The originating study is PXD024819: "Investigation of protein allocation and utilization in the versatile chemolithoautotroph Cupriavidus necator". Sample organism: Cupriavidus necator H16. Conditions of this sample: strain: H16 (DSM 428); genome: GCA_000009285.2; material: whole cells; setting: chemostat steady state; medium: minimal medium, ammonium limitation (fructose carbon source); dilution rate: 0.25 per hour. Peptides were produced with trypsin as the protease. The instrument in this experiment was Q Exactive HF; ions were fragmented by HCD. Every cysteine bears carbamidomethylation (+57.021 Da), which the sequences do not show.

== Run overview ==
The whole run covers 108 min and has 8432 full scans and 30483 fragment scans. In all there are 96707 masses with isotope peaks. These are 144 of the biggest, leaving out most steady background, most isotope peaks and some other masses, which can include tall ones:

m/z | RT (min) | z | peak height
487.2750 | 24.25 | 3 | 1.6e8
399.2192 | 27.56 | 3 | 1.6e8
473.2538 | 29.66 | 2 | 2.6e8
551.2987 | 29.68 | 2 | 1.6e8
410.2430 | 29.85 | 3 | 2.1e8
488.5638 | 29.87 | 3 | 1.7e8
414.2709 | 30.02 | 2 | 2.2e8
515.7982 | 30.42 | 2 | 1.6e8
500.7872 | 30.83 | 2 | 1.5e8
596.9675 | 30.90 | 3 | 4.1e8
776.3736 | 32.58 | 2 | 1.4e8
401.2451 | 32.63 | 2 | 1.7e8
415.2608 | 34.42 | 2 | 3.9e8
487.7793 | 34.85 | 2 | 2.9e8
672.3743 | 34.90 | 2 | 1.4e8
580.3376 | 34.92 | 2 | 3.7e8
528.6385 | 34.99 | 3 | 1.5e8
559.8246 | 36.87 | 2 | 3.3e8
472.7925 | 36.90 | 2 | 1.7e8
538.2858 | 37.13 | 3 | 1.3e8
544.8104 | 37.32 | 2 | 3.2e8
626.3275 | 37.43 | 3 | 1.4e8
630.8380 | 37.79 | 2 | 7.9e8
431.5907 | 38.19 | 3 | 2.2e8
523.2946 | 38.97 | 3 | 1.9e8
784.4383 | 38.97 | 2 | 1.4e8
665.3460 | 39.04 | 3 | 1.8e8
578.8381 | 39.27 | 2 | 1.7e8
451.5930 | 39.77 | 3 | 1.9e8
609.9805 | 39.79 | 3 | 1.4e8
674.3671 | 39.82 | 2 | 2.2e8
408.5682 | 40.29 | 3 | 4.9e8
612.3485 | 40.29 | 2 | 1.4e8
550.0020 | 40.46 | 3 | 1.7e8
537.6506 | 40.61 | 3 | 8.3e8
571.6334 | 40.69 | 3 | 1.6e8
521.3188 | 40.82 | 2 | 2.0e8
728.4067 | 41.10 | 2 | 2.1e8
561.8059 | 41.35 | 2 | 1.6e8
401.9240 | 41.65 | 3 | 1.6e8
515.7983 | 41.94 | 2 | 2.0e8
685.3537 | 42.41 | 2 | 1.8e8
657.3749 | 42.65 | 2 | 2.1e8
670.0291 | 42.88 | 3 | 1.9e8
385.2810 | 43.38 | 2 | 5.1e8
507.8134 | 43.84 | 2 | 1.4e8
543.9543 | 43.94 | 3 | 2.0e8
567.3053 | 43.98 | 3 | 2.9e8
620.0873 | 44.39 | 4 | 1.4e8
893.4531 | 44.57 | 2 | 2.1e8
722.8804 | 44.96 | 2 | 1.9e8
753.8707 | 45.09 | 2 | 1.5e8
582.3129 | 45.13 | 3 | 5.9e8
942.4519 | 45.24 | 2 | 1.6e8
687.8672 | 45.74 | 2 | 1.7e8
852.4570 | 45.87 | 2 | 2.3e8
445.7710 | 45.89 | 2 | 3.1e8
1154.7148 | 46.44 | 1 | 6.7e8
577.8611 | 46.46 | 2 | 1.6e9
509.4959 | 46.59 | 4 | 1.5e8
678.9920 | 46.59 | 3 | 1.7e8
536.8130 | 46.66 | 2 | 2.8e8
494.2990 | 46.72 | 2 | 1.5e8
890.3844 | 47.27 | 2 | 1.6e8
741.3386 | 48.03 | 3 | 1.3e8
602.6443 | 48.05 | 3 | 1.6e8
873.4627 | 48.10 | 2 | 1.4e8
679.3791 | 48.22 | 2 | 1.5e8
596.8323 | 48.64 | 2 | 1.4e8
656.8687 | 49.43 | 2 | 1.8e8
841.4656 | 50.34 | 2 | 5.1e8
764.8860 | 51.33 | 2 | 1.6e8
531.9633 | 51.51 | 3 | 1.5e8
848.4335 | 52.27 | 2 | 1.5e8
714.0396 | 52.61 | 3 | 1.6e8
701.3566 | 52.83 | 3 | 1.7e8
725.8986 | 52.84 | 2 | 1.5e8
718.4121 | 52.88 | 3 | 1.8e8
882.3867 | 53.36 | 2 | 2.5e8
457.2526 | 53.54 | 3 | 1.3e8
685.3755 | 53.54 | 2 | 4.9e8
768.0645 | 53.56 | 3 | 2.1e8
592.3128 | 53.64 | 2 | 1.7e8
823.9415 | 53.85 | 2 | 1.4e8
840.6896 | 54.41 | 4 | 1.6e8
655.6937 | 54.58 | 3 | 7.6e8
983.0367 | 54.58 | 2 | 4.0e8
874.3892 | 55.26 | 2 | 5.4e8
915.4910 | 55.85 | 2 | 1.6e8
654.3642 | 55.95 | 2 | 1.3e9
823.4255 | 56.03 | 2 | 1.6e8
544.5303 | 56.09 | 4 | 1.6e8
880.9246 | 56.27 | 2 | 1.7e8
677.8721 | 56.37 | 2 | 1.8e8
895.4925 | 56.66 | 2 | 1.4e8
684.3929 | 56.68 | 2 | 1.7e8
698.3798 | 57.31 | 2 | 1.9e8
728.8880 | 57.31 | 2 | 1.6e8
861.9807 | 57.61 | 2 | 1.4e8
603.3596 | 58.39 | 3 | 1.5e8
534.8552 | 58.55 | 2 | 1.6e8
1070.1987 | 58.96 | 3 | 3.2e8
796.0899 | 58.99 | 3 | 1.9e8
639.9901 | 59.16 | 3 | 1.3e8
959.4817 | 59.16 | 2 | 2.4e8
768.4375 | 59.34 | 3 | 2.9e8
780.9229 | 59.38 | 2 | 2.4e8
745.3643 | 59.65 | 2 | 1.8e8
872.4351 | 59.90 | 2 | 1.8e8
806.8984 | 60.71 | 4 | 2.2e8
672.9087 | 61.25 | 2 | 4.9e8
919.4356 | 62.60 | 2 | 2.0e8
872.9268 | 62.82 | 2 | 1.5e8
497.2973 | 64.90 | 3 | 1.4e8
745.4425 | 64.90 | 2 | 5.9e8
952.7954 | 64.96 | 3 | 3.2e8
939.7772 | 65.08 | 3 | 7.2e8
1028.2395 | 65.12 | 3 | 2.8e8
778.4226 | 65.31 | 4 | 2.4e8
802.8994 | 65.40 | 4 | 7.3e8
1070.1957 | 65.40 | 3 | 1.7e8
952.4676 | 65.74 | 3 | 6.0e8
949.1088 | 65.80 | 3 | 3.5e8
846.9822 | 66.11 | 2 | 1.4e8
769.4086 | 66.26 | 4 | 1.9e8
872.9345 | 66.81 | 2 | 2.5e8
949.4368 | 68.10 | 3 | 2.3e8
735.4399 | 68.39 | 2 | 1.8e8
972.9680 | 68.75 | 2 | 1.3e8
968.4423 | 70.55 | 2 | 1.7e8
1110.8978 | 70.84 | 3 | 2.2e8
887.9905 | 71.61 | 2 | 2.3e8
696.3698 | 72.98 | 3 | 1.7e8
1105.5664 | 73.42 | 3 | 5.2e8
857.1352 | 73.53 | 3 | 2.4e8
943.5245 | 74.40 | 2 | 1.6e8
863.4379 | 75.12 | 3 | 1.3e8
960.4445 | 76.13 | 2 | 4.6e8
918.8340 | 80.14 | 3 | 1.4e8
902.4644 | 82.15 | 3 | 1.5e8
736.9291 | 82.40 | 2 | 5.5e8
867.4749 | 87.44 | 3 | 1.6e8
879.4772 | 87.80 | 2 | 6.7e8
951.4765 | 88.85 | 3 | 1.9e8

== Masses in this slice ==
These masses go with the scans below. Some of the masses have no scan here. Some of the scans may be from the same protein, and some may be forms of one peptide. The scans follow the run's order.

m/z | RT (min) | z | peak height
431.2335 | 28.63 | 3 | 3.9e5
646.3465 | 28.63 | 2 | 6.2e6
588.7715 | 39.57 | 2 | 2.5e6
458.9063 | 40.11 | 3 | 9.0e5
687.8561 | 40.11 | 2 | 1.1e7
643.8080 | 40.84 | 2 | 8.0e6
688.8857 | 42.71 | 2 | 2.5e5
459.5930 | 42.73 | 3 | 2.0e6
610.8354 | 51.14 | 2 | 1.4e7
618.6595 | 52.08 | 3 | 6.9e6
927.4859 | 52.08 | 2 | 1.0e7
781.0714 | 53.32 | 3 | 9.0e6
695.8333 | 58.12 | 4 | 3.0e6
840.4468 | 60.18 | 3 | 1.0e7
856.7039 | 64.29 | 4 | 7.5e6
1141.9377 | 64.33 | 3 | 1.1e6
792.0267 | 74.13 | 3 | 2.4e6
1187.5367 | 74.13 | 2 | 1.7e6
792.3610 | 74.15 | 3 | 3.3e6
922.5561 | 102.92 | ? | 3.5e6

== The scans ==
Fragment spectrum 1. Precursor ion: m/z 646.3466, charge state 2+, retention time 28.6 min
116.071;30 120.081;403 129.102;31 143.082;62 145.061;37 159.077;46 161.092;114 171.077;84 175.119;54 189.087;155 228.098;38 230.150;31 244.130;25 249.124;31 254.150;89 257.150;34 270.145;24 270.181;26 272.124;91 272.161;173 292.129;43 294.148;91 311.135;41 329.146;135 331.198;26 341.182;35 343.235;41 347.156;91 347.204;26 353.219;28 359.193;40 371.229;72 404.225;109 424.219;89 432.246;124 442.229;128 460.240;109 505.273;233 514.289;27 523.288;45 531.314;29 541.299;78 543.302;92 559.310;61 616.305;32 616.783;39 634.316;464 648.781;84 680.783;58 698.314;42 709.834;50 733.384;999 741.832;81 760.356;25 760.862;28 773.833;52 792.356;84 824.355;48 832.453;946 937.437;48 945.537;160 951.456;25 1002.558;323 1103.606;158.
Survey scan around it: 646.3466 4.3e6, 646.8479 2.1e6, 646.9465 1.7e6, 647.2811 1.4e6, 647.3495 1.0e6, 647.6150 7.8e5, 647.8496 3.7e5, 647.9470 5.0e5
Top candidate: TSTGLVVETGTAR
Confidence: 0.99
Fragment annotation: internal TG = 159.077; a2 = 161.092; b2-H2O = 171.077; y1 = 175.119; b2 = 189.087; internal TGL-H2O = 254.150; internal GLV = 270.181; b3-H2O = 272.124; internal TGL = 272.161; b4-H2O = 329.146; b4 = 347.156; y3 = 347.204; internal STGL = 359.193; internal TGLV = 371.229; y4 = 404.225; a5 = 432.246; b5-H2O = 442.229; b5 = 460.240; y5 = 505.273; a6 = 531.314; b6-H2O = 541.299; y11-H2O^2 = 543.302; b6 = 559.310; y6-H2O = 616.305; y6 = 634.316; y7 = 733.384; y8 = 832.453; y9 = 945.537; y10 = 1002.558; y11 = 1103.606

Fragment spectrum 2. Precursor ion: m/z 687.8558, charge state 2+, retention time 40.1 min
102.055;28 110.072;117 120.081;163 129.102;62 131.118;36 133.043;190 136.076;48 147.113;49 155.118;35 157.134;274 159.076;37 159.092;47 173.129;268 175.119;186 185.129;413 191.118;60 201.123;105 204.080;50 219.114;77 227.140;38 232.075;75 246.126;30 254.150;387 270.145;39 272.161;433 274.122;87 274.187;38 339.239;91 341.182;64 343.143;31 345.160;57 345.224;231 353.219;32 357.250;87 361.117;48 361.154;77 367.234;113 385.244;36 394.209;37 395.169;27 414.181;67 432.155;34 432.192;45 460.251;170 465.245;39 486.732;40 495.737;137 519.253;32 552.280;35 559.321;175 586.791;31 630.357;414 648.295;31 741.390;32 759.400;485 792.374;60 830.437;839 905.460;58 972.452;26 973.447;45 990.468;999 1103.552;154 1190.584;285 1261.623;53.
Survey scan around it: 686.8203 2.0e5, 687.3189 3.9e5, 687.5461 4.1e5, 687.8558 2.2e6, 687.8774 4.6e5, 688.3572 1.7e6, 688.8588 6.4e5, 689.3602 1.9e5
Top candidate: LASLCAEAVDAVR
Confidence: 0.99
Fragment annotation: Imm-E = 102.055; Imm-C(cam) = 133.043; a2 = 157.134; internal AS = 159.076; internal SL-CO = 173.129; y1 = 175.119; b2 = 185.129; internal SL = 201.123; internal CA-CO = 204.080; internal CA = 232.075; internal LC-CO = 246.126; b3-H2O = 254.150; b3 = 272.161; internal LC = 274.122; y2 = 274.187; internal SLC-H2O = 343.143; internal LCA = 345.160; y3 = 345.224; a4 = 357.250; internal CAE = 361.117; internal SLC = 361.154; b4-H2O = 367.234; b4 = 385.244; internal CAEA = 432.155; internal ASLC = 432.192; y4 = 460.251; y9-H2O^2 = 486.732; y9^2 = 495.737; y10^2 = 552.280; y5 = 559.321; y11-H2O^2 = 586.791; y6 = 630.357; y7-H2O = 741.390; y7 = 759.400; y8 = 830.437; y9-H2O = 972.452; y9-NH3 = 973.447; y9 = 990.468; y10 = 1103.552; y11 = 1190.584; y12 = 1261.623

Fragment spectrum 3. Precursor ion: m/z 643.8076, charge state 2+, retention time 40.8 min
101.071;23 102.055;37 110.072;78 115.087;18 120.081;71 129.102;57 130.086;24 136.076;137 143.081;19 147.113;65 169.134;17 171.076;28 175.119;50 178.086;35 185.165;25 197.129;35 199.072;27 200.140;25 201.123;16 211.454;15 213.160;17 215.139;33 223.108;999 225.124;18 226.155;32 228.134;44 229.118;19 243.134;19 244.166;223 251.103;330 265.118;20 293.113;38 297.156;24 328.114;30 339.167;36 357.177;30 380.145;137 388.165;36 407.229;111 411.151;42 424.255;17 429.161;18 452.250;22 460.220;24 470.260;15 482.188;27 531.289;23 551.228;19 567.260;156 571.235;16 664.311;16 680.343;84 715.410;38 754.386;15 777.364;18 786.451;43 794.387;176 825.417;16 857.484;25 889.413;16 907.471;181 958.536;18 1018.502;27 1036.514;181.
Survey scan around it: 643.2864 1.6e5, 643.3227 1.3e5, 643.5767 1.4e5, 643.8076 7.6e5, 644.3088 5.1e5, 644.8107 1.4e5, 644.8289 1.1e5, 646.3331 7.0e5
Top candidate: SYELNICYPK
Confidence: 0.99
Fragment annotation: Imm-E = 102.055; y1-H2O = 129.102; y1-NH3 = 130.086; Imm-Y = 136.076; y1 = 147.113; internal LN-CO = 200.140; internal EL-CO = 215.139; a2 = 223.108; internal EL-H2O = 225.124; y2-H2O = 226.155; internal LN = 228.134; internal EL = 243.134; y2 = 244.166; b2 = 251.103; internal YE-CO = 265.118; internal YE = 293.113; internal ELN-H2O = 339.167; internal ELN = 357.177; b3 = 380.145; internal NIC = 388.165; y3 = 407.229; internal ELNI = 470.260; internal NICY = 551.228; y4 = 567.260; y5 = 680.343; y6-NH3 = 777.364; y6 = 794.387; y7 = 907.471; y8-H2O = 1018.502; y8 = 1036.514

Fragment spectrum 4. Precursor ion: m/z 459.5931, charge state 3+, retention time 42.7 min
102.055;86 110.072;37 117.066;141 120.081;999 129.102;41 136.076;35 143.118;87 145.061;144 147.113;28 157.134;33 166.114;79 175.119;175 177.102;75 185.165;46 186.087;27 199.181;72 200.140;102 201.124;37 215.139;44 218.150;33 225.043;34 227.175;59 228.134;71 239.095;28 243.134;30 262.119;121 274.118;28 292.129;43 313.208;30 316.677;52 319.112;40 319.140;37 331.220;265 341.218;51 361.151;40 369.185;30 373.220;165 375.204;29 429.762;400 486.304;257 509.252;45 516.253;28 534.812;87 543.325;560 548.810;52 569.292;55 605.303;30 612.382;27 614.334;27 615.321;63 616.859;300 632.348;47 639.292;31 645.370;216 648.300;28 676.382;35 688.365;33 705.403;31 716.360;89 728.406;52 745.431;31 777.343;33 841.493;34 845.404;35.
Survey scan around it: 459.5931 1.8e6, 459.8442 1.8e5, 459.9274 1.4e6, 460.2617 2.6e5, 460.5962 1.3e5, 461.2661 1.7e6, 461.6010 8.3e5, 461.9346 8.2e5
Top candidate: SGFNILIVSDRR
Confidence: 0.99
Fragment annotation: a2 = 117.066; Imm-F = 120.081; b2 = 145.061; y2^2 = 166.114; y1 = 175.119; internal IL-CO = 199.181; internal NI-CO = 200.140; internal IL = 227.175; internal NI = 228.134; internal FN = 262.119; b3-H2O = 274.118; b3 = 292.129; y2-H2O = 313.208; y5^2 = 316.677; internal GFN = 319.140; y2 = 331.220; internal NIL = 341.218; y6^2 = 373.220; internal FNI = 375.204; y7^2 = 429.762; y8^2 = 486.304; y4-NH3 = 516.253; y9-NH3^2 = 534.812; y9^2 = 543.325; b6-H2O = 614.334; y10^2 = 616.859; y11^2 = 645.370; b7 = 745.431; y7-NH3 = 841.493

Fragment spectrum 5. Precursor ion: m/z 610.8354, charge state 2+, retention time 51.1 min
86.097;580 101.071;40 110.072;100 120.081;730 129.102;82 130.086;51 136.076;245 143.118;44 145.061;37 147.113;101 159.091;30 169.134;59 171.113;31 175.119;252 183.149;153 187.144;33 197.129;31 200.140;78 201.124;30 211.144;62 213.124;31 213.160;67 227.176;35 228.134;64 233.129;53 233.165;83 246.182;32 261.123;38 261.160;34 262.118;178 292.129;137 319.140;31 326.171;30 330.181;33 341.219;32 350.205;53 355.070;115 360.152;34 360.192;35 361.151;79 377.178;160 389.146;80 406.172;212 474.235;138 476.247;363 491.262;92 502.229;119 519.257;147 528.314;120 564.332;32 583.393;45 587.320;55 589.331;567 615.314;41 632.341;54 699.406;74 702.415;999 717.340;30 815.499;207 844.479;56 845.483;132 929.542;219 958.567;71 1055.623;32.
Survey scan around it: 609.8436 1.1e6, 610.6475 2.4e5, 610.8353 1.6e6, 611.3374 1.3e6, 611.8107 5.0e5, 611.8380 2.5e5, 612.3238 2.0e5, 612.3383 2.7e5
Compared with scan 4, this peptide measures about 156.10 Da lighter. Recurring here: that scan's b2, b3 and y1.
Top candidate: SGFNILIVSDR
Confidence: 0.99
Fragment annotation: Imm-L/I = 86.097; Imm-F = 120.081; b2 = 145.061; y1 = 175.119; internal NI-CO = 200.140; internal IV = 213.160; internal IL = 227.176; internal NI = 228.134; internal FN = 262.118; b3 = 292.129; internal GFN = 319.140; internal NIL = 341.219; y3-NH3 = 360.152; y3 = 377.178; b4-NH3 = 389.146; b4 = 406.172; y4 = 476.247; a5 = 491.262; b5-NH3 = 502.229; b5 = 519.257; y5 = 589.331; b6-NH3 = 615.314; b6 = 632.341; y6 = 702.415; y7 = 815.499; y8 = 929.542

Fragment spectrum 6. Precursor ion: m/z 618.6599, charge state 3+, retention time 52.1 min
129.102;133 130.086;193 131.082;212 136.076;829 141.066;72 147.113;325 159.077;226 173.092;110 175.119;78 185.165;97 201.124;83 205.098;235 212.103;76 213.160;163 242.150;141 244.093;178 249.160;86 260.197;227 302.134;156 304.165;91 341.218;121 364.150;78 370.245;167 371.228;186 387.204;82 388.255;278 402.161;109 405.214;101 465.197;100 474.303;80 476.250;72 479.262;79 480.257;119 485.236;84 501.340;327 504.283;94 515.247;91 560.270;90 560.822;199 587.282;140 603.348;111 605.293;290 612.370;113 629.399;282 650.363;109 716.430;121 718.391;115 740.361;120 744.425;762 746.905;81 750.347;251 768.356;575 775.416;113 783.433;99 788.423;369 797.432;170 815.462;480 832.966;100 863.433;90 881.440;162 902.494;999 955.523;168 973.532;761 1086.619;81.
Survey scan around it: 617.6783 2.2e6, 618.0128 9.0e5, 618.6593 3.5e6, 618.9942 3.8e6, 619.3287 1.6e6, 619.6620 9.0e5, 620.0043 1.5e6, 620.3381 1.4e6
Top candidate: FGVTAEYLASADQIQIK
Confidence: 0.99
Fragment annotation: y1-H2O = 129.102; y1-NH3 = 130.086; internal AS-CO = 131.082; Imm-Y = 136.076; internal AS-H2O = 141.066; y1 = 147.113; internal AS = 159.077; internal TA = 173.092; internal VT = 201.124; b2 = 205.098; internal QI = 242.150; internal DQ = 244.093; y2 = 260.197; internal TAE = 302.134; b3 = 304.165; internal AEY = 364.150; y3-H2O = 370.245; y3-NH3 = 371.228; b4-H2O = 387.204; y3 = 388.255; internal SADQ = 402.161; b4 = 405.214; internal TAEY = 465.197; b5 = 476.250; internal DQIQ = 485.236; y4 = 501.340; b6-H2O = 587.282; b6 = 605.293; y5-NH3 = 612.370; y5 = 629.399; a7 = 740.361; y6 = 744.425; b7-H2O = 750.347; b7 = 768.356; y7 = 815.462; b8-H2O = 863.433; b8 = 881.440; y8 = 902.494; y9-H2O = 955.523; y9 = 973.532; y10 = 1086.619

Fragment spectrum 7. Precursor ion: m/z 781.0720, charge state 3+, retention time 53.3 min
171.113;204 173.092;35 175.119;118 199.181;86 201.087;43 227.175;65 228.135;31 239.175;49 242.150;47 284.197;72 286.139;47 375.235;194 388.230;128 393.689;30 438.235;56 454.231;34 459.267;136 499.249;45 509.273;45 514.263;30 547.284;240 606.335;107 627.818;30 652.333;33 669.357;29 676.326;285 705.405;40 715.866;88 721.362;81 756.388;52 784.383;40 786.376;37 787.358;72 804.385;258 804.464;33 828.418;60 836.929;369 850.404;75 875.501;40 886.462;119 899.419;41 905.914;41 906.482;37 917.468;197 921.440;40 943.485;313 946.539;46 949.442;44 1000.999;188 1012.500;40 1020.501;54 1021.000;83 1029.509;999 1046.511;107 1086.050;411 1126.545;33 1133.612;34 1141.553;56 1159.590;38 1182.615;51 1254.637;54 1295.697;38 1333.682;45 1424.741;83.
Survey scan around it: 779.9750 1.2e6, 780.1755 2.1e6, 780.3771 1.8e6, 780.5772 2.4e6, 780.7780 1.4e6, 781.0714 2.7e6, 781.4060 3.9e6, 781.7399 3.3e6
Top candidate: GLLGDNVIERDLELQEGDSLR
Confidence: 0.99
Fragment annotation: b2 = 171.113; y1 = 175.119; internal LL-CO = 199.181; internal LL = 227.175; internal LQ = 242.150; b3 = 284.197; internal LGD = 286.139; y3 = 375.235; y7-H2O^2 = 393.689; b5-H2O = 438.235; internal IERD = 514.263; y5 = 547.284; b7-NH3 = 652.333; b7 = 669.357; y6 = 676.326; y12^2 = 715.866; y7-H2O = 786.376; y7-NH3 = 787.358; y7 = 804.385; y14-NH3^2 = 828.418; y14^2 = 836.929; y15^2 = 886.462; y8 = 917.468; y16^2 = 943.485; y17^2 = 1000.999; y18-H2O^2 = 1020.501; y18-NH3^2 = 1021.000; y18^2 = 1029.509; y9 = 1046.511; y19^2 = 1086.050; y10 = 1159.590; b11 = 1182.615; b12 = 1295.697; b13 = 1424.741

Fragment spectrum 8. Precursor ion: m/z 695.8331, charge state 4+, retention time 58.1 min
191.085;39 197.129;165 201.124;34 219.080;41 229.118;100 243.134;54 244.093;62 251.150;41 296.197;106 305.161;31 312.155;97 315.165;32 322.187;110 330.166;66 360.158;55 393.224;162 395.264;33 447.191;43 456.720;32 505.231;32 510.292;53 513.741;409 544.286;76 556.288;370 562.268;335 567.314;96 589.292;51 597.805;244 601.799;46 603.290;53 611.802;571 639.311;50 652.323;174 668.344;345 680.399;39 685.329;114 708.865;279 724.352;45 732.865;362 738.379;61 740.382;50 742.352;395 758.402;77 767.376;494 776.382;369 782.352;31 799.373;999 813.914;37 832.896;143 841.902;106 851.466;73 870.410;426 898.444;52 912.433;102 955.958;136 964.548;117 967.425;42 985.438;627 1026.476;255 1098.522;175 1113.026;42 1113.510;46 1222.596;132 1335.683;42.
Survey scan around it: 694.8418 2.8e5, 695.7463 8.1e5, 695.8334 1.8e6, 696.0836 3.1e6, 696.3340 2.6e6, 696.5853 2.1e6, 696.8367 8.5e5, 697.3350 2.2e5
Top candidate: LHRDAFGDNPVLESMLDAGGEYAFR
Confidence: 0.99
Fragment annotation: internal SM-CO = 191.085; internal PV = 197.129; internal LD-CO = 201.124; internal SM = 219.080; internal LD = 229.118; internal LE = 243.134; internal DAG = 244.093; b2 = 251.150; y2-NH3 = 305.161; internal LES-H2O = 312.155; y2 = 322.187; internal LES = 330.166; internal MLD = 360.158; y3 = 393.224; internal SMLD = 447.191; b8^2 = 456.720; b9-NH3^2 = 505.231; b9^2 = 513.741; y4 = 556.288; b10^2 = 562.268; b11-NH3^2 = 603.290; b11^2 = 611.802; b12^2 = 668.344; y5 = 685.329; b13^2 = 732.865; b6 = 740.382; y6 = 742.352; b14-H2O^2 = 767.376; b14^2 = 776.382; y7-NH3 = 782.352; y7 = 799.373; b15-H2O^2 = 832.896; b15^2 = 841.902; y8 = 870.410; b16^2 = 898.444; b8 = 912.433; b17^2 = 955.958; y9-H2O = 967.425; y9 = 985.438; b9 = 1026.476; y10 = 1098.522; b21^2 = 1113.026; b11 = 1222.596; b12 = 1335.683
Likely interfering peptide: SGLGILLVTEYAR, 2+, precursor 696.40. Ions: b4 = 315.165; y5 = 639.311; y6 = 738.379; y7 = 851.466; y8 = 964.548

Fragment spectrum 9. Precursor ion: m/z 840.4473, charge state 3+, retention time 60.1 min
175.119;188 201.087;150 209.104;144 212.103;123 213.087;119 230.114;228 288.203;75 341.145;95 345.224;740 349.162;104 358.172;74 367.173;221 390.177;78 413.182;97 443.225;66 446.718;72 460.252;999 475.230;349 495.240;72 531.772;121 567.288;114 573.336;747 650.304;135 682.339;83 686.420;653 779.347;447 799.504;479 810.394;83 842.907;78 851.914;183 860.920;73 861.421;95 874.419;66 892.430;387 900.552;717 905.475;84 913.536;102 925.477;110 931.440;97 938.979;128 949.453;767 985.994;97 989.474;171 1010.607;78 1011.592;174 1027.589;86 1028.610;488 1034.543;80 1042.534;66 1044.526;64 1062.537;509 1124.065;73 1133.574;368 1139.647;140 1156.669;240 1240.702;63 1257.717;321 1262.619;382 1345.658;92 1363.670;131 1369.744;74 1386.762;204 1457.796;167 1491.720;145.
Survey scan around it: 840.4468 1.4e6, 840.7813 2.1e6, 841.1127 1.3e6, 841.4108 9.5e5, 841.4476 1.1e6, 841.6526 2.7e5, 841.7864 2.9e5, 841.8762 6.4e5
Top candidate: HAGTPWELGLAETQQTLLLN(deam)GLR
Confidence: 0.99
Fragment annotation: y1 = 175.119; internal AE = 201.087; b2 = 209.104; internal TQ-H2O = 212.103; internal TQ = 230.114; y2 = 288.203; y3 = 345.224; b4-H2O = 349.162; internal TQQ = 358.172; b4 = 367.173; b7^2 = 390.177; internal PWE = 413.182; y4-NH3 = 443.225; b8^2 = 446.718; y4 = 460.252; b9^2 = 475.230; b10^2 = 531.772; b11^2 = 567.288; y5 = 573.336; b6 = 650.304; b13^2 = 682.339; y6 = 686.420; b7 = 779.347; y7 = 799.504; b15^2 = 810.394; b16-H2O^2 = 851.914; b16^2 = 860.920; b16^2+i = 861.421; b8-H2O = 874.419; b8 = 892.430; y8 = 900.552; b9-H2O = 931.440; b9 = 949.453; y9-H2O = 1010.607; y9-NH3 = 1011.592; y9 = 1028.610; a10 = 1034.543; b10-H2O = 1044.526; b10 = 1062.537; b11 = 1133.574; y10-NH3 = 1139.647; y10 = 1156.669; y11 = 1257.717; b12 = 1262.619; b13-H2O = 1345.658; b13 = 1363.670; y12-NH3 = 1369.744; y12 = 1386.762; y13 = 1457.796; b14 = 1491.720

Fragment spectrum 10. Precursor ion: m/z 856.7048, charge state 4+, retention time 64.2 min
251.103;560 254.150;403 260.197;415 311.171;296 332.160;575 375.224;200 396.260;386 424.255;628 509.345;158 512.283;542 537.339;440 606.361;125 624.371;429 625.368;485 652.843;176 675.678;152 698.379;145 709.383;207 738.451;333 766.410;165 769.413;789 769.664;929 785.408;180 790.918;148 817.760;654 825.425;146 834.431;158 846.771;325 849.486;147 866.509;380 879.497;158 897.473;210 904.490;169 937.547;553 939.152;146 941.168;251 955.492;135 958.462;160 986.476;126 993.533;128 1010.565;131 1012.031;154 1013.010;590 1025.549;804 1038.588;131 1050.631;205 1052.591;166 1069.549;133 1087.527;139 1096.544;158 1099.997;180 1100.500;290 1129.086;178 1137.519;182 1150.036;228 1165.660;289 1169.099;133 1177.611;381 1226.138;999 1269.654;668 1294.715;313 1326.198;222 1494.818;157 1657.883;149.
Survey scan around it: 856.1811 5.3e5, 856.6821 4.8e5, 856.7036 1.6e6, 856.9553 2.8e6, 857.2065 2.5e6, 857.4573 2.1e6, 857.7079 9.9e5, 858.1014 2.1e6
Top candidate: YSVPGVGLISPPPHHDIYSIEDLAQLIHDLK
Confidence: 0.99
Fragment annotation: b2 = 251.103; internal VPG = 254.150; y2 = 260.197; internal PGVG = 311.171; b3-H2O = 332.160; y3 = 375.224; internal PGVGL = 424.255; y4 = 512.283; internal PGVGLI = 537.339; y5 = 625.368; y6 = 738.451; y28^4 = 769.413; y28^4+i = 769.664; y20^3 = 785.408; y21^3 = 817.760; y22^3 = 846.771; y7-NH3 = 849.486; y7 = 866.509; y8 = 937.547; y25^3 = 941.168; y17^2 = 1012.031; y28^3 = 1025.549; y9 = 1050.631; y19^2 = 1129.086; y10 = 1165.660; y20-NH3^2 = 1169.099; y20^2 = 1177.611; y21^2 = 1226.138; y22^2 = 1269.654; y23^2 = 1326.198; y13 = 1494.818; y14 = 1657.883

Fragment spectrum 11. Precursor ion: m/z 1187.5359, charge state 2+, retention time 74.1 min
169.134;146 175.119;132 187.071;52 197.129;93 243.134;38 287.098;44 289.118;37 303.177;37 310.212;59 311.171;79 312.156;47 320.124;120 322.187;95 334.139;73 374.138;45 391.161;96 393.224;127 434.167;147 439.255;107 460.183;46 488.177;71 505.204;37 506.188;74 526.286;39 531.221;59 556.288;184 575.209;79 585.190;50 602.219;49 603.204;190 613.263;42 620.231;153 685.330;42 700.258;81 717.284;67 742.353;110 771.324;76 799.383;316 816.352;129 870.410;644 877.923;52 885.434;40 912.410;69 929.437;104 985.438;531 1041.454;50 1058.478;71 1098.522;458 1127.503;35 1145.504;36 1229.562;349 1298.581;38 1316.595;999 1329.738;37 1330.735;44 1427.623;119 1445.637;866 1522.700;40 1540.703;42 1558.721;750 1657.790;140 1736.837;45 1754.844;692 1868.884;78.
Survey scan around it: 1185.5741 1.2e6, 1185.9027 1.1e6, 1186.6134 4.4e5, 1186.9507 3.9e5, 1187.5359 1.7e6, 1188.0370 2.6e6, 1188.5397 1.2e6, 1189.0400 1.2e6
Against scan 8, this peptide measures about 406.25 Da lighter. Shared peaks include that scan's y2, y3, y4, y5, y6, y8, y9 and y10. Moved by the same mass: that scan's b6 to 334.139 (b3 here), b8 to 506.188 (b5 here), b9 to 620.231 (b6 here), b11 to 816.352 (b8 here), b12 to 929.437 (b9 here).
Top candidate: DAFGDNPVLESMLDAGGEYAFR
Confidence: 0.99
Fragment annotation: internal PV-CO = 169.134; y1 = 175.119; b2 = 187.071; internal PV = 197.129; internal LE = 243.134; internal GDN = 287.098; internal PVL = 310.212; internal NPV = 311.171; internal FGD = 320.124; y2 = 322.187; b3 = 334.139; b4 = 391.161; y3 = 393.224; internal FGDN = 434.167; internal PVLE = 439.255; b5-H2O = 488.177; b5 = 506.188; internal PVLES = 526.286; y4 = 556.288; b6-H2O = 602.219; b6-NH3 = 603.204; b6 = 620.231; y5 = 685.330; b7-NH3 = 700.258; b7 = 717.284; y6 = 742.353; b8 = 816.352; y8 = 870.410; y16^2 = 877.923; b9-NH3 = 912.410; b9 = 929.437; y9 = 985.438; b10-NH3 = 1041.454; b10 = 1058.478; y10 = 1098.522; b11-H2O = 1127.503; b11 = 1145.504; y11 = 1229.562; y12-H2O = 1298.581; y12 = 1316.595; y13-H2O = 1427.623; y13 = 1445.637; y14-H2O = 1540.703; y14 = 1558.721; y15 = 1657.790; y16-H2O = 1736.837; y16 = 1754.844; y17 = 1868.884

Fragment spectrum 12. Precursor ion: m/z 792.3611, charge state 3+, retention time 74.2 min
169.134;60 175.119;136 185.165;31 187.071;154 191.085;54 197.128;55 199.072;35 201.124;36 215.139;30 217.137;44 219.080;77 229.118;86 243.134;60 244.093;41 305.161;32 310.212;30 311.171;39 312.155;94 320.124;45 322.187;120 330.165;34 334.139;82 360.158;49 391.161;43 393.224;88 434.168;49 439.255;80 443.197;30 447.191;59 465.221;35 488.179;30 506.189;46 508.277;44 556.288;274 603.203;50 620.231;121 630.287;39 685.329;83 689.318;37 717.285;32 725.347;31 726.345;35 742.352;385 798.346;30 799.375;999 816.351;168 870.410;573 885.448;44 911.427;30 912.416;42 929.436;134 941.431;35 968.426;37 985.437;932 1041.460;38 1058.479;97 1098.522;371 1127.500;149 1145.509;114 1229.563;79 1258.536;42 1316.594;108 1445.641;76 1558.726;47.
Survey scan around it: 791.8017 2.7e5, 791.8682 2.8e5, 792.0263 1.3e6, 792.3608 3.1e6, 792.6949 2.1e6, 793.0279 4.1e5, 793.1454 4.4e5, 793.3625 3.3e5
Top candidate: DAFGDNPVLESMLDAGGEYAFR as its M+1 isotope
Confidence: 0.99
Fragment annotation: internal PV-CO = 169.134; y1 = 175.119; b2 = 187.071; internal SM-CO = 191.085; internal PV = 197.128; internal LD-CO = 201.124; internal LE-CO = 215.139; internal SM = 219.080; internal LD = 229.118; internal LE = 243.134; internal DAG = 244.093; y2-NH3 = 305.161; internal PVL = 310.212; internal NPV = 311.171; internal LES-H2O = 312.155; internal FGD = 320.124; y2 = 322.187; internal LES = 330.165; b3 = 334.139; internal MLD = 360.158; b4 = 391.161; y3 = 393.224; internal FGDN = 434.168; internal PVLE = 439.255; internal SMLD = 447.191; b5-H2O = 488.179; b5 = 506.189; y4 = 556.288; b6-NH3 = 603.203; b6 = 620.231; y5 = 685.329; b7 = 717.285; y6 = 742.352; b8-H2O = 798.346; y7 = 799.375; b8 = 816.351; y8 = 870.410; b9-H2O = 911.427; b9-NH3 = 912.416; b9 = 929.436; y9 = 985.437; b10-NH3 = 1041.460; b10 = 1058.479; y10 = 1098.522; b11-H2O = 1127.500; b11 = 1145.509; y11 = 1229.563; b12-H2O = 1258.536; y12 = 1316.594; y13 = 1445.641; y14 = 1558.726

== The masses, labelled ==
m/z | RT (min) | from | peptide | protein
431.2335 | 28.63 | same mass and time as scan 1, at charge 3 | TSTGLVVETGTAR | gltB1
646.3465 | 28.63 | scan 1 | TSTGLVVETGTAR | gltB1
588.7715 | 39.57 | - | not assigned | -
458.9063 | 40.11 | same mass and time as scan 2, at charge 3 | LASLCAEAVDAVR | gltB1
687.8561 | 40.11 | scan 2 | LASLCAEAVDAVR | gltB1
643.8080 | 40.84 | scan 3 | SYELNICYPK | gltB1
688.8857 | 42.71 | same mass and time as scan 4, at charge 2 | SGFNILIVSDRR | gltB1
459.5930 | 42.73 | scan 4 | SGFNILIVSDRR | gltB1
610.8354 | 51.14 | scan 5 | SGFNILIVSDR | gltB1
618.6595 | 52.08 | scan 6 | FGVTAEYLASADQIQIK | gltB1
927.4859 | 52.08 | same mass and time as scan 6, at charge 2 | FGVTAEYLASADQIQIK | gltB1
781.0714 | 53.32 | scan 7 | GLLGDNVIERDLELQEGDSLR | gltB1
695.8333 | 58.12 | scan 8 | LHRDAFGDNPVLESMLDAGGEYAFR | gltB1
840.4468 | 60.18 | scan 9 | HAGTPWELGLAETQQTLLLN(deam)GLR | gltB1
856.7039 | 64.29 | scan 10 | YSVPGVGLISPPPHHDIYSIEDLAQLIHDLK | gltB1
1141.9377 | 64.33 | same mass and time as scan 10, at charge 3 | YSVPGVGLISPPPHHDIYSIEDLAQLIHDLK | gltB1
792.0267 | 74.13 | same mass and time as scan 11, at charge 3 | DAFGDNPVLESMLDAGGEYAFR | gltB1
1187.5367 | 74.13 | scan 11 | DAFGDNPVLESMLDAGGEYAFR | gltB1
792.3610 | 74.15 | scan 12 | DAFGDNPVLESMLDAGGEYAFR as its M+1 isotope | gltB1
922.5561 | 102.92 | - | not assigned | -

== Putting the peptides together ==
- Scans 1, 2, 3, 4, 5, 6, 7, 8, 9, 10, 11 and 12: 11 peptides of Glutamate synthase [NADPH] large chain (gltB1, Q0K672). These scans cover residues 619-628, 639-663, 691-703, 813-837, 973-993, 1004-1020, 1047-1077 and 1129-1151 of its 1601 residues.